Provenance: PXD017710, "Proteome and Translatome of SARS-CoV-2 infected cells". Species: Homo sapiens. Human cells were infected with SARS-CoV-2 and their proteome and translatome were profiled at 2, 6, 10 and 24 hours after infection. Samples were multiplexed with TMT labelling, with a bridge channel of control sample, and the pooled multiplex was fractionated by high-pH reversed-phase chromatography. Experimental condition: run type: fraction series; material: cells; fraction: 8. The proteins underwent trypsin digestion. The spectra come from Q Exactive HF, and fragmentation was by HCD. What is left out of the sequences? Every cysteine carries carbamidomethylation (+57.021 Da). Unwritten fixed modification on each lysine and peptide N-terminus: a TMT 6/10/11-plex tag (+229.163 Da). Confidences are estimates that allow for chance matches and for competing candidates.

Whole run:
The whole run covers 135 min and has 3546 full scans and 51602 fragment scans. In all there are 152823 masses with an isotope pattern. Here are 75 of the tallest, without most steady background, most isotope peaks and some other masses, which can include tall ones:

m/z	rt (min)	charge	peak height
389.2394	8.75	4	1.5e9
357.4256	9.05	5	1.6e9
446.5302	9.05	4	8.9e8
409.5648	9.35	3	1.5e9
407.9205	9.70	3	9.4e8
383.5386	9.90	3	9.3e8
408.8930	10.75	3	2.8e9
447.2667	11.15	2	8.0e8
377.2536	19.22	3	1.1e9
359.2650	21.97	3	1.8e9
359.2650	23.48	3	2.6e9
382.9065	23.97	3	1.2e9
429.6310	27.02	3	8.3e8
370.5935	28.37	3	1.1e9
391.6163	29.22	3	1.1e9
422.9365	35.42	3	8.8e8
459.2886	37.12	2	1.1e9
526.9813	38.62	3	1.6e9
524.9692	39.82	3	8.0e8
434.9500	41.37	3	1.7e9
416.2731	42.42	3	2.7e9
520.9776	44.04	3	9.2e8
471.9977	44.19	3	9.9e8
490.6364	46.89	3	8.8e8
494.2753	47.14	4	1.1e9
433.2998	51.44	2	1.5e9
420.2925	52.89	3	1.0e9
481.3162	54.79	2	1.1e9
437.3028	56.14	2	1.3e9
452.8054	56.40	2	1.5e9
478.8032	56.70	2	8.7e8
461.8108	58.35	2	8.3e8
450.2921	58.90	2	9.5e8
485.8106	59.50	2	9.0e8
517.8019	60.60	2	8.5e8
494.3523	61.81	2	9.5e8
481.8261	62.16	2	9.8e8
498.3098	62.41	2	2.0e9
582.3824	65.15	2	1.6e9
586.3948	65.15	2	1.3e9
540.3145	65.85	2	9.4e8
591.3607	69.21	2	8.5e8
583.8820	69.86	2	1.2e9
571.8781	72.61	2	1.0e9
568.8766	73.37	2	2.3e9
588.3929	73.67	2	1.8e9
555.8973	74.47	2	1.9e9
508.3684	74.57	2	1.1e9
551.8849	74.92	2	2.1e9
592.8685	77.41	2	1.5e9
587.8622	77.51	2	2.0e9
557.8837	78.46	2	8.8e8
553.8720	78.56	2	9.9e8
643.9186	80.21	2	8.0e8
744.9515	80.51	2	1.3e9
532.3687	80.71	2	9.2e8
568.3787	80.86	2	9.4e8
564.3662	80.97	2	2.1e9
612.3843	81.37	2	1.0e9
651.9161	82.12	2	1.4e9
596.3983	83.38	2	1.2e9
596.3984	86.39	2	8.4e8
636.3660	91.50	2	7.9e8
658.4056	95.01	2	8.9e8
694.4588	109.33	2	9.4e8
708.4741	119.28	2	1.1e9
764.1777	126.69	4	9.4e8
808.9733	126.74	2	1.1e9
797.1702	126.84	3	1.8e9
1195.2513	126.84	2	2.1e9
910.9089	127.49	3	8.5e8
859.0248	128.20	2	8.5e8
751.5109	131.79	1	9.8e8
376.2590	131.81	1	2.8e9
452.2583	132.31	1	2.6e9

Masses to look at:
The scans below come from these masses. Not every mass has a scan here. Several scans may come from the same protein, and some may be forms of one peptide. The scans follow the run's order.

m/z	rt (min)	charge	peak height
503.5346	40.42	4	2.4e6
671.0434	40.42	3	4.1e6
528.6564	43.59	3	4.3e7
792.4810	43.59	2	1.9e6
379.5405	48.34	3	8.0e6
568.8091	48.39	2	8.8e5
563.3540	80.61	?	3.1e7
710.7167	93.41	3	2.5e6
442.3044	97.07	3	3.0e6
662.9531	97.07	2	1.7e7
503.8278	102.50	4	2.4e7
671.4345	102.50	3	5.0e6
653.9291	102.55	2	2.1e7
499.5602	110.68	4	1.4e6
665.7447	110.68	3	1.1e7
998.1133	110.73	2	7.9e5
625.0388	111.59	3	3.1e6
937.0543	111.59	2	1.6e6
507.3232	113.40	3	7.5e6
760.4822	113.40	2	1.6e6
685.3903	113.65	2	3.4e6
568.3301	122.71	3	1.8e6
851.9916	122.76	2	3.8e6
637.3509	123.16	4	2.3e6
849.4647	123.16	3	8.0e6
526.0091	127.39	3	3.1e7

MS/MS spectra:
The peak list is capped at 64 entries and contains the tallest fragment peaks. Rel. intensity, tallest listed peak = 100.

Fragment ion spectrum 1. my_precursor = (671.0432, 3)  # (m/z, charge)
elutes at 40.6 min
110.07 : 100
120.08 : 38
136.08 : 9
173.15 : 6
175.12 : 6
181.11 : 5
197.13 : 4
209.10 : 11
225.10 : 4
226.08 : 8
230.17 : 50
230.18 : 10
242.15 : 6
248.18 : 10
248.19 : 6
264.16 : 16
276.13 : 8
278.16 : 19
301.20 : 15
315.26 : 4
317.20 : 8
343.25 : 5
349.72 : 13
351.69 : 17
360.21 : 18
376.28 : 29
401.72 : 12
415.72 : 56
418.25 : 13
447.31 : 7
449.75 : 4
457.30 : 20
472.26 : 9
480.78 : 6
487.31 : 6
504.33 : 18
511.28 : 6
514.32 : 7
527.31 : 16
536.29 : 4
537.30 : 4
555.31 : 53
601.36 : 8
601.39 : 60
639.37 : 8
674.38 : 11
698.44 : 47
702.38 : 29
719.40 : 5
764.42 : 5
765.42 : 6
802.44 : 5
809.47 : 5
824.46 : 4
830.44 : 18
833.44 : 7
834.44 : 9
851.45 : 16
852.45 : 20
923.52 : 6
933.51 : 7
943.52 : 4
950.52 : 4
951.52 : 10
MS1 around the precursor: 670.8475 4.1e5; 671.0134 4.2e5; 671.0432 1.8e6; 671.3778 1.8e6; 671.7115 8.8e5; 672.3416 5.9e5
Best candidate: STHFQLQNQPPQK
Probability: 99%
Marked peaks:
110.07 : 100 <immonium H>
120.08 : 38 <immonium F>
136.08 : 9 <?>
173.15 : 6 <?>
175.12 : 6 <?>
181.11 : 5 <?>
197.13 : 4 <?>
209.10 : 11 <?>
225.10 : 4 <?>
226.08 : 8 <?>
230.17 : 50 <whole tag>
230.18 : 10 <?>
242.15 : 6 <internal-QL>
248.18 : 10 <?>
248.19 : 6 <?>
264.16 : 16 <?>
276.13 : 8 <internal-FQ>
278.16 : 19 <b3 2+>
301.20 : 15 <y3 2+>
315.26 : 4 <?>
317.20 : 8 <b1>
343.25 : 5 <?>
349.72 : 13 <y4 2+>
351.69 : 17 <b4 2+>
360.21 : 18 <?>
376.28 : 29 <y1>
401.72 : 12 <?>
415.72 : 56 <b5 2+>
418.25 : 13 <b2>
447.31 : 7 <?>
449.75 : 4 <?>
457.30 : 20 <?>
472.26 : 9 <b6 2+>
480.78 : 6 <?>
487.31 : 6 <y2-NH3>
504.33 : 18 <y2>
511.28 : 6 <?>
514.32 : 7 <?>
527.31 : 16 <a3>
536.29 : 4 <b7 2+>
537.30 : 4 <b3-H2O>
555.31 : 53 <b3>
601.36 : 8 <?>
601.39 : 60 <y3>
639.37 : 8 <?>
674.38 : 11 <a4>
698.44 : 47 <y4>
702.38 : 29 <b4>
719.40 : 5 <?>
764.42 : 5 <?>
765.42 : 6 <?>
802.44 : 5 <a5>
809.47 : 5 <y5-NH3>
824.46 : 4 <?>
830.44 : 18 <b5>
833.44 : 7 <?>
834.44 : 9 <?>
851.45 : 16 <?>
852.45 : 20 <?>
923.52 : 6 <y6-NH3>
933.51 : 7 <?>
943.52 : 4 <b6>
950.52 : 4 <?>
951.52 : 10 <?>

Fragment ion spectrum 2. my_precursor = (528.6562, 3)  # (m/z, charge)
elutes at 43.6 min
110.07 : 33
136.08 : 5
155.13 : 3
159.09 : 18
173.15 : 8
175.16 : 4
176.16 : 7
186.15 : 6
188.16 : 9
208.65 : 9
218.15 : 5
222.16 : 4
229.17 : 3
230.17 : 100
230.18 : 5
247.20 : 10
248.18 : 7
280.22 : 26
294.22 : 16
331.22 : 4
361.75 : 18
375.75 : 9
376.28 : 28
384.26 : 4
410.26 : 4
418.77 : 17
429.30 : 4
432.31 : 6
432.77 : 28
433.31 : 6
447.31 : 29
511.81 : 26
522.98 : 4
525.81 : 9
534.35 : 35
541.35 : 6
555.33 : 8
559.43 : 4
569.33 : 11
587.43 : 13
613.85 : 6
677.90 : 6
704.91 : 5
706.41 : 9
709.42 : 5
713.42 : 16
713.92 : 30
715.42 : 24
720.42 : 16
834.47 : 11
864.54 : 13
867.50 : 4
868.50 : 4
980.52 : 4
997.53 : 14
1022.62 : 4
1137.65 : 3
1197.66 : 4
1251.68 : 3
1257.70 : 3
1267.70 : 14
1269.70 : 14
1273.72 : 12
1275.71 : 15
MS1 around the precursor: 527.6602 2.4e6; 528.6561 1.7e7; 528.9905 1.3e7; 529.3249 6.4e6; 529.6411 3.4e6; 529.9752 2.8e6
Best candidate: KYNWSAK
Probability: 99%
Marked peaks:
110.07 : 33 <?>
136.08 : 5 <immonium Y>
155.13 : 3 <?>
159.09 : 18 <immonium W>
173.15 : 8 <?>
175.16 : 4 <?>
176.16 : 7 <?>
186.15 : 6 <?>
188.16 : 9 <?>
208.65 : 9 <?>
218.15 : 5 <?>
222.16 : 4 <?>
229.17 : 3 <?>
230.17 : 100 <whole tag>
230.18 : 5 <?>
247.20 : 10 <?>
248.18 : 7 <?>
280.22 : 26 <?>
294.22 : 16 <b1 2+>
331.22 : 4 <?>
361.75 : 18 <?>
375.75 : 9 <b2 2+>
376.28 : 28 <y1>
384.26 : 4 <?>
410.26 : 4 <?>
418.77 : 17 <?>
429.30 : 4 <y2-H2O>
432.31 : 6 <?>
432.77 : 28 <b3 2+>
433.31 : 6 <?>
447.31 : 29 <y2>
511.81 : 26 <?>
522.98 : 4 <prec-NH3 3+>
525.81 : 9 <b4 2+>
534.35 : 35 <y3>
541.35 : 6 <?>
555.33 : 8 <?>
559.43 : 4 <a1>
569.33 : 11 <b5 2+>
587.43 : 13 <b1>
613.85 : 6 <?>
677.90 : 6 <?>
704.91 : 5 <?>
706.41 : 9 <?>
709.42 : 5 <?>
713.42 : 16 <?>
713.92 : 30 <?>
715.42 : 24 <?>
720.42 : 16 <y4>
834.47 : 11 <y5>
864.54 : 13 <b3>
867.50 : 4 <?>
868.50 : 4 <?>
980.52 : 4 <?>
997.53 : 14 <y6>
1022.62 : 4 <?>
1137.65 : 3 <b5>
1197.66 : 4 <?>
1251.68 : 3 <?>
1257.70 : 3 <?>
1267.70 : 14 <?>
1269.70 : 14 <?>
1273.72 : 12 <?>
1275.71 : 15 <?>

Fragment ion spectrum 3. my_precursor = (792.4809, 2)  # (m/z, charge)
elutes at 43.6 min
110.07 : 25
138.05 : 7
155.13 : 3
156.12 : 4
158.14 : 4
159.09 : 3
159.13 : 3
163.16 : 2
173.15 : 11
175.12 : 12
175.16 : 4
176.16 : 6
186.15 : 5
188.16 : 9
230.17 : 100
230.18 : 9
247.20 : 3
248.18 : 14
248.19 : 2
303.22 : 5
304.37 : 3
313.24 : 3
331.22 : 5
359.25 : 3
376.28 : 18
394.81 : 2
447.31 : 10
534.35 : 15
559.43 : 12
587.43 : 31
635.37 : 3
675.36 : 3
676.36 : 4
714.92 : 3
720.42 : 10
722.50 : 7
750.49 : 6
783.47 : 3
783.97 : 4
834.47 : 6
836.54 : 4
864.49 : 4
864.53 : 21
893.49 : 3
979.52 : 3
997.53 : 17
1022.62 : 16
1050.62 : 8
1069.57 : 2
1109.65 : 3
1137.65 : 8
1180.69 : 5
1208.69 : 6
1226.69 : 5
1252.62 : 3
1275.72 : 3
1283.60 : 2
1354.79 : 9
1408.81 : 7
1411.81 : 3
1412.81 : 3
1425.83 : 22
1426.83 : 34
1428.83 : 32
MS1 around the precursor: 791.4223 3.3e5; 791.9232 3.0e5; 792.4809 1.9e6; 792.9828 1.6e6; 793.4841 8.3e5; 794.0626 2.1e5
The same neutral mass as scan 2, at another charge and at about the same time. Shared peaks include that scan's b3, b5, y1, y2, y3, y4, y5 and y6.
Best candidate: KYNWSAK
Probability: 99%
Marked peaks:
110.07 : 25 <?>
138.05 : 7 <?>
155.13 : 3 <?>
156.12 : 4 <?>
158.14 : 4 <?>
159.09 : 3 <immonium W>
159.13 : 3 <?>
163.16 : 2 <?>
173.15 : 11 <?>
175.12 : 12 <?>
175.16 : 4 <?>
176.16 : 6 <?>
186.15 : 5 <?>
188.16 : 9 <?>
230.17 : 100 <whole tag>
230.18 : 9 <?>
247.20 : 3 <?>
248.18 : 14 <?>
248.19 : 2 <?>
303.22 : 5 <?>
304.37 : 3 <?>
313.24 : 3 <?>
331.22 : 5 <?>
359.25 : 3 <y1-NH3>
376.28 : 18 <y1>
394.81 : 2 <?>
447.31 : 10 <y2>
534.35 : 15 <y3>
559.43 : 12 <a1>
587.43 : 31 <b1>
635.37 : 3 <?>
675.36 : 3 <?>
676.36 : 4 <?>
714.92 : 3 <?>
720.42 : 10 <y4>
722.50 : 7 <a2>
750.49 : 6 <b2>
783.47 : 3 <prec-H2O 2+>
783.97 : 4 <prec-NH3 2+>
834.47 : 6 <y5>
836.54 : 4 <a3>
864.49 : 4 <?>
864.53 : 21 <b3>
893.49 : 3 <?>
979.52 : 3 <y6-H2O>
997.53 : 17 <y6>
1022.62 : 16 <a4>
1050.62 : 8 <b4>
1069.57 : 2 <?>
1109.65 : 3 <a5>
1137.65 : 8 <b5>
1180.69 : 5 <a6>
1208.69 : 6 <b6>
1226.69 : 5 <?>
1252.62 : 3 <?>
1275.72 : 3 <?>
1283.60 : 2 <?>
1354.79 : 9 <?>
1408.81 : 7 <?>
1411.81 : 3 <?>
1412.81 : 3 <?>
1425.83 : 22 <?>
1426.83 : 34 <?>
1428.83 : 32 <?>

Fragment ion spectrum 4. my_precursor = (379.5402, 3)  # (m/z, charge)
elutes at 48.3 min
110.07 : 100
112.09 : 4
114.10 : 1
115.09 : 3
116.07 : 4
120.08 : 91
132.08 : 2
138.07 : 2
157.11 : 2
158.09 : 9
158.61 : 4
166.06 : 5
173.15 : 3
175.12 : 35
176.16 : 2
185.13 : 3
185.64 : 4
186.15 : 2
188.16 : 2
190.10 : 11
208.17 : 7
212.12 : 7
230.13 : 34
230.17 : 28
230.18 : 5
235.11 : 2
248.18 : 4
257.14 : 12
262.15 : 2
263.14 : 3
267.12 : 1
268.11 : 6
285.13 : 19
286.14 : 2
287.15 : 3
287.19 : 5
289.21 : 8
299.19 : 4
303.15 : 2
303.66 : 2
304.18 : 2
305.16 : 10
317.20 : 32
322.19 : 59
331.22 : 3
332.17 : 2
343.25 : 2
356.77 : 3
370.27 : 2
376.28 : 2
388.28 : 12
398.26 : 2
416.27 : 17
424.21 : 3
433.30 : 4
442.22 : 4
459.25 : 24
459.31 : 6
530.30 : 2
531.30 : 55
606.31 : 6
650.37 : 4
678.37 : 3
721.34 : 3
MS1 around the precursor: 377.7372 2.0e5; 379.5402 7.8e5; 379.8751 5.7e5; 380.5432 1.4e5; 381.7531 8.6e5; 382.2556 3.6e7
Best candidate: SVDFHFR
Probability: 99%
Marked peaks:
110.07 : 100 <immonium H>
112.09 : 4 <immonium R-NH3>
114.10 : 1 <?>
115.09 : 3 <?>
116.07 : 4 <?>
120.08 : 91 <immonium F>
132.08 : 2 <?>
138.07 : 2 <?>
157.11 : 2 <y1-H2O>
158.09 : 9 <y1-NH3>
158.61 : 4 <?>
166.06 : 5 <?>
173.15 : 3 <?>
175.12 : 35 <y1>
176.16 : 2 <?>
185.13 : 3 <?>
185.64 : 4 <?>
186.15 : 2 <?>
188.16 : 2 <?>
190.10 : 11 <?>
208.17 : 7 <?>
212.12 : 7 <?>
230.13 : 34 <y3 2+>
230.17 : 28 <whole tag>
230.18 : 5 <?>
235.11 : 2 <?>
248.18 : 4 <?>
257.14 : 12 <internal-FH-CO>
262.15 : 2 <?>
263.14 : 3 <?>
267.12 : 1 <?>
268.11 : 6 <?>
285.13 : 19 <internal-FH>
286.14 : 2 <?>
287.15 : 3 <?>
287.19 : 5 <?>
289.21 : 8 <a1>
299.19 : 4 <?>
303.15 : 2 <?>
303.66 : 2 <y4 2+>
304.18 : 2 <y2-H2O>
305.16 : 10 <y2-NH3>
317.20 : 32 <b1>
322.19 : 59 <y2>
331.22 : 3 <?>
332.17 : 2 <?>
343.25 : 2 <?>
356.77 : 3 <?>
370.27 : 2 <?>
376.28 : 2 <?>
388.28 : 12 <a2>
398.26 : 2 <b2-H2O>
416.27 : 17 <b2>
424.21 : 3 <?>
433.30 : 4 <?>
442.22 : 4 <y3-NH3>
459.25 : 24 <y3>
459.31 : 6 <?>
530.30 : 2 <?>
531.30 : 55 <b3>
606.31 : 6 <y4>
650.37 : 4 <a4>
678.37 : 3 <b4>
721.34 : 3 <y5>

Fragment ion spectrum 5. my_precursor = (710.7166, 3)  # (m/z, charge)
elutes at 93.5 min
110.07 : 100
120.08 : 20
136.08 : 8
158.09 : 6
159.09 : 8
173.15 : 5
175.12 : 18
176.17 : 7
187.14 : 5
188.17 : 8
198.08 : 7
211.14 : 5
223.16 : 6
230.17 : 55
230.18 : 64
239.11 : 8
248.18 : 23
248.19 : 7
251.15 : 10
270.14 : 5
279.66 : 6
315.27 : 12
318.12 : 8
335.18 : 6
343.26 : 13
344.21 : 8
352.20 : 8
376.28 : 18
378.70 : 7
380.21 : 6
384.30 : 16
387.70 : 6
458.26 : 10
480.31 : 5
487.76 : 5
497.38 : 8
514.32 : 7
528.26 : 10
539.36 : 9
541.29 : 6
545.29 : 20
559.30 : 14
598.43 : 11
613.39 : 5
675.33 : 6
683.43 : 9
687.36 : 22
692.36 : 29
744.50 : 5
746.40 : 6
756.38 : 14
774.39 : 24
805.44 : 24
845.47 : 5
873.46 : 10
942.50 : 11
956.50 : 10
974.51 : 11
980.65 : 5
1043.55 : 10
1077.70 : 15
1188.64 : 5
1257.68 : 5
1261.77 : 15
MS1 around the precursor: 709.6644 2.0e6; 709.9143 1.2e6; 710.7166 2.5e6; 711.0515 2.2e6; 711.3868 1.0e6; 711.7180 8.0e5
Best candidate: NGGTQSVTLTHLFPLCR
Probability: 99%
Marked peaks:
110.07 : 100 <immonium H>
120.08 : 20 <immonium F>
136.08 : 8 <?>
158.09 : 6 <y1-NH3>
159.09 : 8 <?>
173.15 : 5 <?>
175.12 : 18 <y1>
176.17 : 7 <?>
187.14 : 5 <?>
188.17 : 8 <?>
198.08 : 7 <?>
211.14 : 5 <internal-PL>
223.16 : 6 <internal-HL-CO>
230.17 : 55 <whole tag>
230.18 : 64 <?>
239.11 : 8 <internal-TH>
248.18 : 23 <?>
248.19 : 7 <?>
251.15 : 10 <internal-HL>
270.14 : 5 <?>
279.66 : 6 <?>
315.27 : 12 <?>
318.12 : 8 <y2-NH3>
335.18 : 6 <?>
343.26 : 13 <?>
344.21 : 8 <b1>
352.20 : 8 <internal-LTH>
376.28 : 18 <?>
378.70 : 7 <?>
380.21 : 6 <?>
384.30 : 16 <?>
387.70 : 6 <?>
458.26 : 10 <b3>
480.31 : 5 <?>
487.76 : 5 <?>
497.38 : 8 <?>
514.32 : 7 <?>
528.26 : 10 <y4-NH3>
539.36 : 9 <?>
541.29 : 6 <b4-H2O>
545.29 : 20 <y4>
559.30 : 14 <b4>
598.43 : 11 <?>
613.39 : 5 <?>
675.33 : 6 <y5-NH3>
683.43 : 9 <?>
687.36 : 22 <b5>
692.36 : 29 <y5>
744.50 : 5 <?>
746.40 : 6 <a6>
756.38 : 14 <b6-H2O>
774.39 : 24 <b6>
805.44 : 24 <y6>
845.47 : 5 <a7>
873.46 : 10 <b7>
942.50 : 11 <y7>
956.50 : 10 <b8-H2O>
974.51 : 11 <b8>
980.65 : 5 <?>
1043.55 : 10 <y8>
1077.70 : 15 <?>
1188.64 : 5 <b10>
1257.68 : 5 <y10>
1261.77 : 15 <?>

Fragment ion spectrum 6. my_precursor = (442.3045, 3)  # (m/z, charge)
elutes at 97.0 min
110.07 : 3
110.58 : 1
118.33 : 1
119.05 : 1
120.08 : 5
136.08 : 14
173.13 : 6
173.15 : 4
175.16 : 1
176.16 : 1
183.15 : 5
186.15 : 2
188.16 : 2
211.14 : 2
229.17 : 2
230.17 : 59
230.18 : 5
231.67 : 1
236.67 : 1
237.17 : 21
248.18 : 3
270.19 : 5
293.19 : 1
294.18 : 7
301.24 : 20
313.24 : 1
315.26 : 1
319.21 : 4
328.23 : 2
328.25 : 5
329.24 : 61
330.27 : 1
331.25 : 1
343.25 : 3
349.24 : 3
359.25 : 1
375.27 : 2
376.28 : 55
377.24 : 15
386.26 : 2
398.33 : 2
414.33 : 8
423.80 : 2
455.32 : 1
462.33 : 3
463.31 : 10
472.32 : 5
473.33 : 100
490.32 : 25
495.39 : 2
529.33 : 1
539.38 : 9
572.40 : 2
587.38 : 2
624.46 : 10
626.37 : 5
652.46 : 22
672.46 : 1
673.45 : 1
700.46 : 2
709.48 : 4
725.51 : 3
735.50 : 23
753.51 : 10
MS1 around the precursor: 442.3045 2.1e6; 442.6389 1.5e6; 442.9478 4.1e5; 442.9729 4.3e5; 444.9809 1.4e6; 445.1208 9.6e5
Best candidate: VLPITVPK
Probability: 99%
Marked peaks:
110.07 : 3 <?>
110.58 : 1 <?>
118.33 : 1 <?>
119.05 : 1 <?>
120.08 : 5 <?>
136.08 : 14 <?>
173.13 : 6 <?>
173.15 : 4 <?>
175.16 : 1 <?>
176.16 : 1 <?>
183.15 : 5 <internal-LP-CO>
186.15 : 2 <?>
188.16 : 2 <?>
211.14 : 2 <internal-LP>
229.17 : 2 <?>
230.17 : 59 <whole tag>
230.18 : 5 <?>
231.67 : 1 <?>
236.67 : 1 <?>
237.17 : 21 <y2 2+>
248.18 : 3 <?>
270.19 : 5 <?>
293.19 : 1 <?>
294.18 : 7 <?>
301.24 : 20 <a1>
313.24 : 1 <?>
315.26 : 1 <?>
319.21 : 4 <?>
328.23 : 2 <?>
328.25 : 5 <?>
329.24 : 61 <b1>
330.27 : 1 <?>
331.25 : 1 <?>
343.25 : 3 <?>
349.24 : 3 <?>
359.25 : 1 <y1-NH3>
375.27 : 2 <?>
376.28 : 55 <y1>
377.24 : 15 <?>
386.26 : 2 <?>
398.33 : 2 <?>
414.33 : 8 <a2>
423.80 : 2 <?>
455.32 : 1 <y2-H2O>
462.33 : 3 <?>
463.31 : 10 <?>
472.32 : 5 <?>
473.33 : 100 <y2>
490.32 : 25 <y7-NH3 2+>
495.39 : 2 <?>
529.33 : 1 <?>
539.38 : 9 <b3>
572.40 : 2 <y3>
587.38 : 2 <?>
624.46 : 10 <a4>
626.37 : 5 <?>
652.46 : 22 <b4>
672.46 : 1 <?>
673.45 : 1 <y4>
700.46 : 2 <?>
709.48 : 4 <?>
725.51 : 3 <a5>
735.50 : 23 <b5-H2O>
753.51 : 10 <b5>

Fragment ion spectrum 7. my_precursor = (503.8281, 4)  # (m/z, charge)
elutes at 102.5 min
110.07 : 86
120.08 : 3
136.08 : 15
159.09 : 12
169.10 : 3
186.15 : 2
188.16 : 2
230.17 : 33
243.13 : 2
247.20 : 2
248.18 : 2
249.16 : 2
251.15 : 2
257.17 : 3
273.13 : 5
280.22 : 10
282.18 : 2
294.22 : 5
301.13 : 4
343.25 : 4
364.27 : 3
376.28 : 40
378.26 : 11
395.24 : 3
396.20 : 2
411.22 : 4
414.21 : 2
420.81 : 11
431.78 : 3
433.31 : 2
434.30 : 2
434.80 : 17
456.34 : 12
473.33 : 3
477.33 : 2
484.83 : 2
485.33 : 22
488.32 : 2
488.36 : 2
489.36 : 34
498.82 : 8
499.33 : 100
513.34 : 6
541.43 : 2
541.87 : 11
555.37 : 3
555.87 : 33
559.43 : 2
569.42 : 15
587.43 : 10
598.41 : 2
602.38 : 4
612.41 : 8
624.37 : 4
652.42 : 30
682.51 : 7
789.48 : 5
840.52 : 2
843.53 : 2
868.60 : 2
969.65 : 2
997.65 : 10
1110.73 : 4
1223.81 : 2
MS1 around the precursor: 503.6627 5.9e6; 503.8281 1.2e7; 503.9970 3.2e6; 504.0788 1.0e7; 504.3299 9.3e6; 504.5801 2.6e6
Best candidate: KPALELLHYLK
Probability: 99%
Marked peaks:
110.07 : 86 <immonium H>
120.08 : 3 <?>
136.08 : 15 <immonium Y>
159.09 : 12 <?>
169.10 : 3 <internal-PA>
186.15 : 2 <?>
188.16 : 2 <?>
230.17 : 33 <whole tag>
243.13 : 2 <internal-LE>
247.20 : 2 <?>
248.18 : 2 <?>
249.16 : 2 <?>
251.15 : 2 <internal-LH>
257.17 : 3 <?>
273.13 : 5 <internal-HY-CO>
280.22 : 10 <?>
282.18 : 2 <internal-PAL>
294.22 : 5 <b1 2+>
301.13 : 4 <internal-HY>
343.25 : 4 <?>
364.27 : 3 <?>
376.28 : 40 <y1>
378.26 : 11 <b3 2+>
395.24 : 3 <y4 2+>
396.20 : 2 <?>
411.22 : 4 <internal-PALE>
414.21 : 2 <internal-LHY>
420.81 : 11 <?>
431.78 : 3 <?>
433.31 : 2 <?>
434.30 : 2 <?>
434.80 : 17 <b4 2+>
456.34 : 12 <?>
473.33 : 3 <?>
477.33 : 2 <?>
484.83 : 2 <?>
485.33 : 22 <?>
488.32 : 2 <?>
488.36 : 2 <?>
489.36 : 34 <y2>
498.82 : 8 <?>
499.33 : 100 <b5 2+>
513.34 : 6 <?>
541.43 : 2 <?>
541.87 : 11 <?>
555.37 : 3 <?>
555.87 : 33 <b6 2+>
559.43 : 2 <a1>
569.42 : 15 <?>
587.43 : 10 <b1>
598.41 : 2 <?>
602.38 : 4 <?>
612.41 : 8 <b7 2+>
624.37 : 4 <?>
652.42 : 30 <y3>
682.51 : 7 <?>
789.48 : 5 <y4>
840.52 : 2 <?>
843.53 : 2 <?>
868.60 : 2 <b4>
969.65 : 2 <a5>
997.65 : 10 <b5>
1110.73 : 4 <b6>
1223.81 : 2 <b7>

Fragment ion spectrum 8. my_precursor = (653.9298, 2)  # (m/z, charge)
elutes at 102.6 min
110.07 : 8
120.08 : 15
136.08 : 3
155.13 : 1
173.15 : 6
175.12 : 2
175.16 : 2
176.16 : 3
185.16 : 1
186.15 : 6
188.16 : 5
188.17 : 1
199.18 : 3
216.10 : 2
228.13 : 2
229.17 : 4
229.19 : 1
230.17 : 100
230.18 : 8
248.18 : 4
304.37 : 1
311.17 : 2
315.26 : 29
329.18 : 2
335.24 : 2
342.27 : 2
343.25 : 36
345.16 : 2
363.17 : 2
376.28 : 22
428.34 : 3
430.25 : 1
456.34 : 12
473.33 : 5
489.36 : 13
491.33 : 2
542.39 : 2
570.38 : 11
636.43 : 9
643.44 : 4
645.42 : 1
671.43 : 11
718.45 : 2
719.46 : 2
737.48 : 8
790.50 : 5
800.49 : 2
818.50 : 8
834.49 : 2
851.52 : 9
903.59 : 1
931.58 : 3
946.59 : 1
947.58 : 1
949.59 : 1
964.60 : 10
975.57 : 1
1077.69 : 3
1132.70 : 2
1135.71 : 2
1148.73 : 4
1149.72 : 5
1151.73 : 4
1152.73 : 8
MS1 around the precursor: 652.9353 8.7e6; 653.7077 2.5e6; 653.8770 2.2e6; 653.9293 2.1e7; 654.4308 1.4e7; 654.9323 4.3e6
Best candidate: IINTFLK
Probability: 99%
Marked peaks:
110.07 : 8 <?>
120.08 : 15 <immonium F>
136.08 : 3 <?>
155.13 : 1 <?>
173.15 : 6 <?>
175.12 : 2 <?>
175.16 : 2 <?>
176.16 : 3 <?>
185.16 : 1 <?>
186.15 : 6 <?>
188.16 : 5 <?>
188.17 : 1 <?>
199.18 : 3 <?>
216.10 : 2 <internal-NT>
228.13 : 2 <internal-IN>
229.17 : 4 <?>
229.19 : 1 <?>
230.17 : 100 <whole tag>
230.18 : 8 <?>
248.18 : 4 <?>
304.37 : 1 <?>
311.17 : 2 <internal-INT-H2O>
315.26 : 29 <a1>
329.18 : 2 <internal-INT>
335.24 : 2 <?>
342.27 : 2 <?>
343.25 : 36 <b1>
345.16 : 2 <internal-NTF-H2O>
363.17 : 2 <internal-NTF>
376.28 : 22 <y1>
428.34 : 3 <a2>
430.25 : 1 <?>
456.34 : 12 <b2>
473.33 : 5 <?>
489.36 : 13 <y2>
491.33 : 2 <?>
542.39 : 2 <a3>
570.38 : 11 <b3>
636.43 : 9 <y3>
643.44 : 4 <a4>
645.42 : 1 <prec-NH3 2+>
671.43 : 11 <b4>
718.45 : 2 <?>
719.46 : 2 <y4-H2O>
737.48 : 8 <y4>
790.50 : 5 <a5>
800.49 : 2 <b5-H2O>
818.50 : 8 <b5>
834.49 : 2 <y5-NH3>
851.52 : 9 <y5>
903.59 : 1 <a6>
931.58 : 3 <b6>
946.59 : 1 <y6-H2O>
947.58 : 1 <y6-NH3>
949.59 : 1 <?>
964.60 : 10 <y6>
975.57 : 1 <?>
1077.69 : 3 <?>
1132.70 : 2 <?>
1135.71 : 2 <?>
1148.73 : 4 <?>
1149.72 : 5 <?>
1151.73 : 4 <?>
1152.73 : 8 <?>

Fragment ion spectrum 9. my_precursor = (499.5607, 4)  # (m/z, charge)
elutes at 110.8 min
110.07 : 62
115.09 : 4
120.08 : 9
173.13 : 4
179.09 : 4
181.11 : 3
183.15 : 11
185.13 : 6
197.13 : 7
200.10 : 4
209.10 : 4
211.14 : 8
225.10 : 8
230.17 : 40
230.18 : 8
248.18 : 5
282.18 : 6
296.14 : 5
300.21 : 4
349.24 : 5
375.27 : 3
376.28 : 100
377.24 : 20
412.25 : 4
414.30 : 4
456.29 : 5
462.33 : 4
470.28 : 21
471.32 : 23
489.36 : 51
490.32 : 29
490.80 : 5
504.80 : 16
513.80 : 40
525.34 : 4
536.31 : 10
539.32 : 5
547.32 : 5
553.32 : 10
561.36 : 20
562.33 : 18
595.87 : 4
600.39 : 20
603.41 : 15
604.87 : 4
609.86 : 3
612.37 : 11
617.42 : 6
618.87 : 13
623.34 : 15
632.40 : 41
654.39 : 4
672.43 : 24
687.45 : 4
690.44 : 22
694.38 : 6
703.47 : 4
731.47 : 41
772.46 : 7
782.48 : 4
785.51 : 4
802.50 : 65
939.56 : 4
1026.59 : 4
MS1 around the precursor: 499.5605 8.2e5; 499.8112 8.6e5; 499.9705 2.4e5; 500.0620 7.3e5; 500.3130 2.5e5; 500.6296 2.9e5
Best candidate: FLAAVAHSPLAAQLK
Probability: 99%
Marked peaks:
110.07 : 62 <immonium H>
115.09 : 4 <?>
120.08 : 9 <immonium F>
173.13 : 4 <?>
179.09 : 4 <?>
181.11 : 3 <internal-AH-CO>
183.15 : 11 <internal-PL-CO>
185.13 : 6 <internal-LA>
197.13 : 7 <?>
200.10 : 4 <internal-AQ>
209.10 : 4 <internal-AH>
211.14 : 8 <internal-PL>
225.10 : 8 <internal-HS>
230.17 : 40 <whole tag>
230.18 : 8 <?>
248.18 : 5 <?>
282.18 : 6 <internal-PLA>
296.14 : 5 <internal-AHS>
300.21 : 4 <?>
349.24 : 5 <a1>
375.27 : 3 <?>
376.28 : 100 <y1>
377.24 : 20 <b1>
412.25 : 4 <?>
414.30 : 4 <?>
456.29 : 5 <?>
462.33 : 4 <a2>
470.28 : 21 <b7 2+>
471.32 : 23 <?>
489.36 : 51 <y2>
490.32 : 29 <b2>
490.80 : 5 <?>
504.80 : 16 <b8-H2O 2+>
513.80 : 40 <b8 2+>
525.34 : 4 <?>
536.31 : 10 <?>
539.32 : 5 <?>
547.32 : 5 <?>
553.32 : 10 <b9-H2O 2+>
561.36 : 20 <b3>
562.33 : 18 <b9 2+>
595.87 : 4 <?>
600.39 : 20 <y3-NH3>
603.41 : 15 <?>
604.87 : 4 <?>
609.86 : 3 <b10-H2O 2+>
612.37 : 11 <?>
617.42 : 6 <y3>
618.87 : 13 <b10 2+>
623.34 : 15 <?>
632.40 : 41 <b4>
654.39 : 4 <b11 2+>
672.43 : 24 <?>
687.45 : 4 <?>
690.44 : 22 <?>
694.38 : 6 <?>
703.47 : 4 <a5>
731.47 : 41 <b5>
772.46 : 7 <?>
782.48 : 4 <?>
785.51 : 4 <?>
802.50 : 65 <b6>
939.56 : 4 <b7>
1026.59 : 4 <b8>

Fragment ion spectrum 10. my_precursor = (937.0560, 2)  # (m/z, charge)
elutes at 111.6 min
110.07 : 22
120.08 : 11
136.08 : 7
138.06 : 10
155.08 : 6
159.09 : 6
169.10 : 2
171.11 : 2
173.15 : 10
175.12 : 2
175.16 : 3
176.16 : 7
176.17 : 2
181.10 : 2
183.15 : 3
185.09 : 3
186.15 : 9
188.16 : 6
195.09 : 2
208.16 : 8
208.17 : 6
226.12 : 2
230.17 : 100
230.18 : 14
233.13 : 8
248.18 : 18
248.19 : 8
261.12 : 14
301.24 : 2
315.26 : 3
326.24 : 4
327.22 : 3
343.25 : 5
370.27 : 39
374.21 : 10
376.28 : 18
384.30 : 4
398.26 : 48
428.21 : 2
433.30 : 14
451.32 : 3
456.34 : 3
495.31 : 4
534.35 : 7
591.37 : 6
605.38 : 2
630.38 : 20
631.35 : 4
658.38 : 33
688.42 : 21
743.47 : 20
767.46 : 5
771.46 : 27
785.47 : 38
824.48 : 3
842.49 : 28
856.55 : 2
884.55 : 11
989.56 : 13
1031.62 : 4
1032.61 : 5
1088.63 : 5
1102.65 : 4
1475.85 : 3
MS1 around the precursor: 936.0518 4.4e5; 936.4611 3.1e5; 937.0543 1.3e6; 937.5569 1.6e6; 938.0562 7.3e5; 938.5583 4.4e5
Best candidate: PAPYIIFGPPGTGK
Probability: 99%
Marked peaks:
110.07 : 22 <?>
120.08 : 11 <immonium F>
136.08 : 7 <immonium Y>
138.06 : 10 <?>
155.08 : 6 <internal-GP>
159.09 : 6 <?>
169.10 : 2 <internal-AP>
171.11 : 2 <?>
173.15 : 10 <?>
175.12 : 2 <?>
175.16 : 3 <?>
176.16 : 7 <?>
176.17 : 2 <?>
181.10 : 2 <?>
183.15 : 3 <?>
185.09 : 3 <?>
186.15 : 9 <?>
188.16 : 6 <?>
195.09 : 2 <?>
208.16 : 8 <?>
208.17 : 6 <?>
226.12 : 2 <?>
230.17 : 100 <whole tag>
230.18 : 14 <?>
233.13 : 8 <internal-PY-CO>
248.18 : 18 <?>
248.19 : 8 <?>
261.12 : 14 <internal-PY>
301.24 : 2 <?>
315.26 : 3 <?>
326.24 : 4 <?>
327.22 : 3 <b1>
343.25 : 5 <?>
370.27 : 39 <a2>
374.21 : 10 <internal-PYI>
376.28 : 18 <y1>
384.30 : 4 <?>
398.26 : 48 <b2>
428.21 : 2 <?>
433.30 : 14 <y2>
451.32 : 3 <?>
456.34 : 3 <?>
495.31 : 4 <b3>
534.35 : 7 <y3>
591.37 : 6 <y4>
605.38 : 2 <?>
630.38 : 20 <a4>
631.35 : 4 <?>
658.38 : 33 <b4>
688.42 : 21 <y5>
743.47 : 20 <a5>
767.46 : 5 <y6-H2O>
771.46 : 27 <b5>
785.47 : 38 <y6>
824.48 : 3 <y7-H2O>
842.49 : 28 <y7>
856.55 : 2 <a6>
884.55 : 11 <b6>
989.56 : 13 <y8>
1031.62 : 4 <b7>
1032.61 : 5 <?>
1088.63 : 5 <b8>
1102.65 : 4 <y9>
1475.85 : 3 <y12>

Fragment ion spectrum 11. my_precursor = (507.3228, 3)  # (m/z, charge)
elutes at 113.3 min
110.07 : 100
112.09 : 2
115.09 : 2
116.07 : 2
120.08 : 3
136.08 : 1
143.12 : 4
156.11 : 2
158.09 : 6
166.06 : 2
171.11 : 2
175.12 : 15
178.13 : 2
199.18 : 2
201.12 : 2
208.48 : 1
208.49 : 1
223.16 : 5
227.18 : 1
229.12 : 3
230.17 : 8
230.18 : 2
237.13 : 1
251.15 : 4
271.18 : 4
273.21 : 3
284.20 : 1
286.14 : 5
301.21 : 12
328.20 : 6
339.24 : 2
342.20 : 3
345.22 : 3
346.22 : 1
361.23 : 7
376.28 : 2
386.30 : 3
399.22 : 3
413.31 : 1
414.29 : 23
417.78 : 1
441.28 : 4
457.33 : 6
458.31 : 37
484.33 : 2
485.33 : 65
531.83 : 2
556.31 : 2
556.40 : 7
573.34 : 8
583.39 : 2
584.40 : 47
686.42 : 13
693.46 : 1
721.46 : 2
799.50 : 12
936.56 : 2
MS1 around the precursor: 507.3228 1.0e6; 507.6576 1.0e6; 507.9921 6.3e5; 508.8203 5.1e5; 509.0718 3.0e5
Best candidate: ALAVHLLDLGLR
Probability: 99%
Marked peaks:
110.07 : 100 <immonium H>
112.09 : 2 <immonium R-NH3>
115.09 : 2 <?>
116.07 : 2 <?>
120.08 : 3 <?>
136.08 : 1 <?>
143.12 : 4 <internal-AV-CO>
156.11 : 2 <?>
158.09 : 6 <y1-NH3>
166.06 : 2 <?>
171.11 : 2 <internal-AV>
175.12 : 15 <y1>
178.13 : 2 <?>
199.18 : 2 <internal-LL-CO>
201.12 : 2 <internal-LD-CO>
208.48 : 1 <?>
208.49 : 1 <?>
223.16 : 5 <internal-HL-CO>
227.18 : 1 <internal-LL>
229.12 : 3 <internal-LD>
230.17 : 8 <whole tag>
230.18 : 2 <?>
237.13 : 1 <internal-VH>
251.15 : 4 <internal-HL>
271.18 : 4 <y2-NH3>
273.21 : 3 <a1>
284.20 : 1 <internal-LAV>
286.14 : 5 <internal-DLG>
301.21 : 12 <b1>
328.20 : 6 <y3-NH3>
339.24 : 2 <?>
342.20 : 3 <internal-LLD>
345.22 : 3 <y3>
346.22 : 1 <?>
361.23 : 7 <b5 2+>
376.28 : 2 <?>
386.30 : 3 <a2>
399.22 : 3 <internal-LDLG>
413.31 : 1 <?>
414.29 : 23 <b2>
417.78 : 1 <b6 2+>
441.28 : 4 <y4-NH3>
457.33 : 6 <a3>
458.31 : 37 <y4>
484.33 : 2 <?>
485.33 : 65 <b3>
531.83 : 2 <b8 2+>
556.31 : 2 <y5-NH3>
556.40 : 7 <a4>
573.34 : 8 <y5>
583.39 : 2 <?>
584.40 : 47 <b4>
686.42 : 13 <y6>
693.46 : 1 <a5>
721.46 : 2 <b5>
799.50 : 12 <y7>
936.56 : 2 <y8>

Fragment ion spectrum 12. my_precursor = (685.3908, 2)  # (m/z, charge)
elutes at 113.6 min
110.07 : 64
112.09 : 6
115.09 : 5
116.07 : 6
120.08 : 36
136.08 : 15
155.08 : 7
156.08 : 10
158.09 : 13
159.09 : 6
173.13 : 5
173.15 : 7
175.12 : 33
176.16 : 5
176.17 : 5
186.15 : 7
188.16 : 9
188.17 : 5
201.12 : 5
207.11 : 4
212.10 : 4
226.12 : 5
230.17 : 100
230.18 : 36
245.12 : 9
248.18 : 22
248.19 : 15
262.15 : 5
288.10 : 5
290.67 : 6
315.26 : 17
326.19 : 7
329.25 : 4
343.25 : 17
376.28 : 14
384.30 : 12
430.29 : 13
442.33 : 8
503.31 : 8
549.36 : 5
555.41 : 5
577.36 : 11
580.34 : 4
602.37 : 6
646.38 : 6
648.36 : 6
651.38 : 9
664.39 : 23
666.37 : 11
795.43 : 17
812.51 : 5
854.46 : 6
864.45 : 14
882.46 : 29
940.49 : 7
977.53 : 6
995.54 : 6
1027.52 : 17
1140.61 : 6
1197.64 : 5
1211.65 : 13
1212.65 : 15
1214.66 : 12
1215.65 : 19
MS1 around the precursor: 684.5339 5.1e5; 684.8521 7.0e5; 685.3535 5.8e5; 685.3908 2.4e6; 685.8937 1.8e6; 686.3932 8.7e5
Best candidate: LSFSMSLLSR
Probability: 99%
Marked peaks:
110.07 : 64 <?>
112.09 : 6 <immonium R-NH3>
115.09 : 5 <?>
116.07 : 6 <?>
120.08 : 36 <immonium F>
136.08 : 15 <?>
155.08 : 7 <?>
156.08 : 10 <?>
158.09 : 13 <y1-NH3>
159.09 : 6 <?>
173.13 : 5 <?>
173.15 : 7 <?>
175.12 : 33 <y1>
176.16 : 5 <?>
176.17 : 5 <?>
186.15 : 7 <?>
188.16 : 9 <?>
188.17 : 5 <?>
201.12 : 5 <?>
207.11 : 4 <?>
212.10 : 4 <?>
226.12 : 5 <?>
230.17 : 100 <whole tag>
230.18 : 36 <?>
245.12 : 9 <y2-NH3>
248.18 : 22 <?>
248.19 : 15 <?>
262.15 : 5 <y2>
288.10 : 5 <?>
290.67 : 6 <?>
315.26 : 17 <a1>
326.19 : 7 <?>
329.25 : 4 <?>
343.25 : 17 <b1>
376.28 : 14 <?>
384.30 : 12 <?>
430.29 : 13 <b2>
442.33 : 8 <?>
503.31 : 8 <?>
549.36 : 5 <a3>
555.41 : 5 <?>
577.36 : 11 <b3>
580.34 : 4 <?>
602.37 : 6 <?>
646.38 : 6 <b4-H2O>
648.36 : 6 <?>
651.38 : 9 <?>
664.39 : 23 <b4>
666.37 : 11 <?>
795.43 : 17 <b5>
812.51 : 5 <?>
854.46 : 6 <a6>
864.45 : 14 <b6-H2O>
882.46 : 29 <b6>
940.49 : 7 <y8>
977.53 : 6 <b7-H2O>
995.54 : 6 <b7>
1027.52 : 17 <y9>
1140.61 : 6 <?>
1197.64 : 5 <?>
1211.65 : 13 <?>
1212.65 : 15 <?>
1214.66 : 12 <?>
1215.65 : 19 <?>

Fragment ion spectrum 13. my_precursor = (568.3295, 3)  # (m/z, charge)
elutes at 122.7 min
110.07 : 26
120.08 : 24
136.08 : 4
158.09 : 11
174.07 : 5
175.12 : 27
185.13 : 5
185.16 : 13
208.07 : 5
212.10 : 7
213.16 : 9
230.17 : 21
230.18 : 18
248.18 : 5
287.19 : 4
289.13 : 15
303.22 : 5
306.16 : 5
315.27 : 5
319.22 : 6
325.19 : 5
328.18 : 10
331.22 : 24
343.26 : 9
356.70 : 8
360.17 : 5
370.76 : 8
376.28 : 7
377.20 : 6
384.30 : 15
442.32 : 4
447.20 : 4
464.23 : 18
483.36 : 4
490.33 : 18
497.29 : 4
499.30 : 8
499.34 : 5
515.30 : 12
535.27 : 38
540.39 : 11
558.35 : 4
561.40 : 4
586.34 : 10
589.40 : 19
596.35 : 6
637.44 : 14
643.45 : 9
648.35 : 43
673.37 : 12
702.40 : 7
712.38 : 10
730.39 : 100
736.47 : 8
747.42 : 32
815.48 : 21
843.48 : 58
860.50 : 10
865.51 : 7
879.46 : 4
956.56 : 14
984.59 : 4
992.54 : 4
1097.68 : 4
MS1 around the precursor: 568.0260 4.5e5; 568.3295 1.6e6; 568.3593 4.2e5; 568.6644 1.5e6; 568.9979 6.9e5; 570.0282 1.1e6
Best candidate: TPSASGLLVLASAMR
Probability: 99%
Marked peaks:
110.07 : 26 <?>
120.08 : 24 <?>
136.08 : 4 <?>
158.09 : 11 <y1-NH3>
174.07 : 5 <?>
175.12 : 27 <y1>
185.13 : 5 <internal-LA>
185.16 : 13 <internal-LV-CO>
208.07 : 5 <?>
212.10 : 7 <?>
213.16 : 9 <internal-LV>
230.17 : 21 <whole tag>
230.18 : 18 <?>
248.18 : 5 <?>
287.19 : 4 <?>
289.13 : 15 <y2-NH3>
303.22 : 5 <a1>
306.16 : 5 <y2>
315.27 : 5 <?>
319.22 : 6 <?>
325.19 : 5 <?>
328.18 : 10 <?>
331.22 : 24 <b1>
343.26 : 9 <?>
356.70 : 8 <?>
360.17 : 5 <y3-NH3>
370.76 : 8 <?>
376.28 : 7 <?>
377.20 : 6 <y3>
384.30 : 15 <?>
442.32 : 4 <?>
447.20 : 4 <y4-NH3>
464.23 : 18 <y4>
483.36 : 4 <?>
490.33 : 18 <?>
497.29 : 4 <b3-H2O>
499.30 : 8 <?>
499.34 : 5 <?>
515.30 : 12 <b3>
535.27 : 38 <y5>
540.39 : 11 <?>
558.35 : 4 <a4>
561.40 : 4 <?>
586.34 : 10 <b4>
589.40 : 19 <?>
596.35 : 6 <?>
637.44 : 14 <?>
643.45 : 9 <?>
648.35 : 43 <y6>
673.37 : 12 <b5>
702.40 : 7 <a6>
712.38 : 10 <b6-H2O>
730.39 : 100 <b6>
736.47 : 8 <?>
747.42 : 32 <y7>
815.48 : 21 <a7>
843.48 : 58 <b7>
860.50 : 10 <y8>
865.51 : 7 <?>
879.46 : 4 <?>
956.56 : 14 <b8>
984.59 : 4 <?>
992.54 : 4 <?>
1097.68 : 4 <?>

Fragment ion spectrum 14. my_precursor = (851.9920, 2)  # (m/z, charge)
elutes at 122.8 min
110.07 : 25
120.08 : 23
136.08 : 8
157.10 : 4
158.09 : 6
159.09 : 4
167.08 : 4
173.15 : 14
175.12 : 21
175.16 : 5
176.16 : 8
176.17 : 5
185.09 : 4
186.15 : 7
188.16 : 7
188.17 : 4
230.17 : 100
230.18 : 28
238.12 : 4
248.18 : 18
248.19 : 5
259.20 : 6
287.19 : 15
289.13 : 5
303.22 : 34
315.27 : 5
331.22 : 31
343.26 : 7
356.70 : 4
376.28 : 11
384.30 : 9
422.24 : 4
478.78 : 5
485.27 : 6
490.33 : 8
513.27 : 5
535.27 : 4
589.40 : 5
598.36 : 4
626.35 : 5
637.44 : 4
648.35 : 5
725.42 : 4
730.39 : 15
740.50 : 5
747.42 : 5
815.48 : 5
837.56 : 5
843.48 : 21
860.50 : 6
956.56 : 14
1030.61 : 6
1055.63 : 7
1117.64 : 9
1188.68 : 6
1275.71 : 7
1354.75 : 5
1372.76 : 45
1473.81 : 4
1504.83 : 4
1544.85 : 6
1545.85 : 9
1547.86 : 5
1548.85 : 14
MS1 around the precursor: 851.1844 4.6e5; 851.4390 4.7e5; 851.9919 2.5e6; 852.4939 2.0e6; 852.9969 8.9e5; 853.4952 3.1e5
The same neutral mass as scan 13, at another charge and at about the same time. Shared peaks include scan 13's b6, b7, b8, y1, y5, y6, y7 and y8.
Best candidate: TPSASGLLVLASAMR
Probability: 99%
Marked peaks:
110.07 : 25 <?>
120.08 : 23 <?>
136.08 : 8 <?>
157.10 : 4 <?>
158.09 : 6 <y1-NH3>
159.09 : 4 <?>
167.08 : 4 <?>
173.15 : 14 <?>
175.12 : 21 <y1>
175.16 : 5 <?>
176.16 : 8 <?>
176.17 : 5 <?>
185.09 : 4 <?>
186.15 : 7 <?>
188.16 : 7 <?>
188.17 : 4 <?>
230.17 : 100 <whole tag>
230.18 : 28 <?>
238.12 : 4 <?>
248.18 : 18 <?>
248.19 : 5 <?>
259.20 : 6 <?>
287.19 : 15 <?>
289.13 : 5 <y2-NH3>
303.22 : 34 <a1>
315.27 : 5 <?>
331.22 : 31 <b1>
343.26 : 7 <?>
356.70 : 4 <?>
376.28 : 11 <?>
384.30 : 9 <?>
422.24 : 4 <y8-NH3 2+>
478.78 : 5 <y9-NH3 2+>
485.27 : 6 <?>
490.33 : 8 <?>
513.27 : 5 <internal-PSASGL>
535.27 : 4 <y5>
589.40 : 5 <?>
598.36 : 4 <?>
626.35 : 5 <?>
637.44 : 4 <?>
648.35 : 5 <y6>
725.42 : 4 <?>
730.39 : 15 <b6>
740.50 : 5 <?>
747.42 : 5 <y7>
815.48 : 5 <a7>
837.56 : 5 <?>
843.48 : 21 <b7>
860.50 : 6 <y8>
956.56 : 14 <b8>
1030.61 : 6 <y10>
1055.63 : 7 <b9>
1117.64 : 9 <y11>
1188.68 : 6 <y12>
1275.71 : 7 <y13>
1354.75 : 5 <y14-H2O>
1372.76 : 45 <y14>
1473.81 : 4 <?>
1504.83 : 4 <?>
1544.85 : 6 <?>
1545.85 : 9 <?>
1547.86 : 5 <?>
1548.85 : 14 <?>

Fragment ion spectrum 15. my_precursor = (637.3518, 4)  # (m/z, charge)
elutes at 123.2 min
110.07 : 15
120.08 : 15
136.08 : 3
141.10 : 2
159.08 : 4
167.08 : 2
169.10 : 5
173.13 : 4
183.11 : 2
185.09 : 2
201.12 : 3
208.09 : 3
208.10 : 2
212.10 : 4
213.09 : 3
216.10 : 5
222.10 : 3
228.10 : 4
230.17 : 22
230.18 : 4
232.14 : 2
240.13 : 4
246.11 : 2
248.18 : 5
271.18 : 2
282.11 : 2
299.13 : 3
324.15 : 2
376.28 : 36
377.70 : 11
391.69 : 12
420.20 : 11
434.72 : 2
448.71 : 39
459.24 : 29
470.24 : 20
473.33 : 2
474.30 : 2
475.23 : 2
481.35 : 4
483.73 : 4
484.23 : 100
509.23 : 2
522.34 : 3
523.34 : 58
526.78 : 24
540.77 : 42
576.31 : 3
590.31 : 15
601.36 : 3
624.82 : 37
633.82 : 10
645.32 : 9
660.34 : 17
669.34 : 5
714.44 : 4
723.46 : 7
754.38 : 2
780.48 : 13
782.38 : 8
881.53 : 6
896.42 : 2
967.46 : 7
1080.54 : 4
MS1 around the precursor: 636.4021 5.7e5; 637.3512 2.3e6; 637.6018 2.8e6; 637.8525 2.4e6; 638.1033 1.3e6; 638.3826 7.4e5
Best candidate: NDWHGGAIVSALSQTGSLFK
Probability: 99%
Marked peaks:
110.07 : 15 <immonium H>
120.08 : 15 <immonium F>
136.08 : 3 <?>
141.10 : 2 <?>
159.08 : 4 <internal-SA>
167.08 : 2 <?>
169.10 : 5 <?>
173.13 : 4 <internal-LS-CO>
183.11 : 2 <internal-LS-H2O>
185.09 : 2 <?>
201.12 : 3 <internal-LS>
208.09 : 3 <?>
208.10 : 2 <?>
212.10 : 4 <?>
213.09 : 3 <?>
216.10 : 5 <internal-SQ>
222.10 : 3 <?>
228.10 : 4 <internal-TGS-H2O>
230.17 : 22 <whole tag>
230.18 : 4 <?>
232.14 : 2 <?>
240.13 : 4 <?>
246.11 : 2 <internal-TGS>
248.18 : 5 <?>
271.18 : 2 <?>
282.11 : 2 <?>
299.13 : 3 <?>
324.15 : 2 <internal-WH>
376.28 : 36 <y1>
377.70 : 11 <?>
391.69 : 12 <b4 2+>
420.20 : 11 <b5 2+>
434.72 : 2 <?>
448.71 : 39 <b6 2+>
459.24 : 29 <b2>
470.24 : 20 <?>
473.33 : 2 <?>
474.30 : 2 <?>
475.23 : 2 <b7-H2O 2+>
481.35 : 4 <?>
483.73 : 4 <?>
484.23 : 100 <b7 2+>
509.23 : 2 <?>
522.34 : 3 <?>
523.34 : 58 <y2>
526.78 : 24 <?>
540.77 : 42 <b8 2+>
576.31 : 3 <?>
590.31 : 15 <b9 2+>
601.36 : 3 <?>
624.82 : 37 <b10-H2O 2+>
633.82 : 10 <b10 2+>
645.32 : 9 <b3>
660.34 : 17 <b11-H2O 2+>
669.34 : 5 <b11 2+>
714.44 : 4 <?>
723.46 : 7 <y4>
754.38 : 2 <a4>
780.48 : 13 <y5>
782.38 : 8 <b4>
881.53 : 6 <y6>
896.42 : 2 <b6>
967.46 : 7 <b7>
1080.54 : 4 <b8>

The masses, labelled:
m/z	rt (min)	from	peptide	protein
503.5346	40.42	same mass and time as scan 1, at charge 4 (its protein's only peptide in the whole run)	STHFQLQNQPPQK	GPRC5A (rests on one peptide)
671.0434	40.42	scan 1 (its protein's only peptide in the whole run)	STHFQLQNQPPQK	GPRC5A (rests on one peptide)
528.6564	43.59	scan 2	KYNWSAK	RPL37
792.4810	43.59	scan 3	KYNWSAK	RPL37
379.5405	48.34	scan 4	SVDFHFR	TPX2
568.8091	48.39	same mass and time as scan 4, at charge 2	SVDFHFR	TPX2
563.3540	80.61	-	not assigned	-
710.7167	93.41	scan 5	NGGTQSVTLTHLFPLCR	MOV10
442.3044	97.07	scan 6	VLPITVPK	TPX2
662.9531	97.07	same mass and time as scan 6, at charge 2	VLPITVPK	TPX2
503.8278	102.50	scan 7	KPALELLHYLK	DAP3
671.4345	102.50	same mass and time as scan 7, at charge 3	KPALELLHYLK	DAP3
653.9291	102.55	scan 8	IINTFLK	DNAAF5
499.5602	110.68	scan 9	FLAAVAHSPLAAQLK	MOV10
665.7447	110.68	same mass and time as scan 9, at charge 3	FLAAVAHSPLAAQLK	MOV10
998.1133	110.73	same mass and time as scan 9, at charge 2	FLAAVAHSPLAAQLK	MOV10
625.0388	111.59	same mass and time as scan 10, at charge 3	PAPYIIFGPPGTGK	MOV10
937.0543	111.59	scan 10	PAPYIIFGPPGTGK	MOV10
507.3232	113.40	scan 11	ALAVHLLDLGLR	DNAAF5
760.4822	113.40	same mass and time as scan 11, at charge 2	ALAVHLLDLGLR	DNAAF5
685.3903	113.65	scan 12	LSFSMSLLSR	MOV10
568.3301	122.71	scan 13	TPSASGLLVLASAMR	DNAAF5
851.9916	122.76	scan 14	TPSASGLLVLASAMR	DNAAF5
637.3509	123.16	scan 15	NDWHGGAIVSALSQTGSLFK	DAP3
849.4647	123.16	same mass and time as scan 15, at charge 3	NDWHGGAIVSALSQTGSLFK	DAP3
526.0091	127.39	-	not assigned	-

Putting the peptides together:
- Scans 4 and 6: 2 peptides of Targeting protein for Xklp2 (TPX2, Q9ULW0). These scans cover residues 257-263 and 478-485 of its 747 residues.
- Scans 5, 9, 10 and 12: 4 peptides of Helicase MOV-10 (MOV10, Q9HCE1). These scans cover residues 157-173, 237-251, 427-436 and 517-530 of its 1003 residues.
- Scans 7 and 15: 2 peptides of Small ribosomal subunit protein mS29 (DAP3, P51398). These scans cover residues 103-113 and 299-318 of its 398 residues.
- Scans 8, 11, 13 and 14: 3 peptides of Dynein axonemal assembly factor 5 (DNAAF5, Q86Y56). These scans cover residues 94-105, 447-461 and 724-730 of its 855 residues.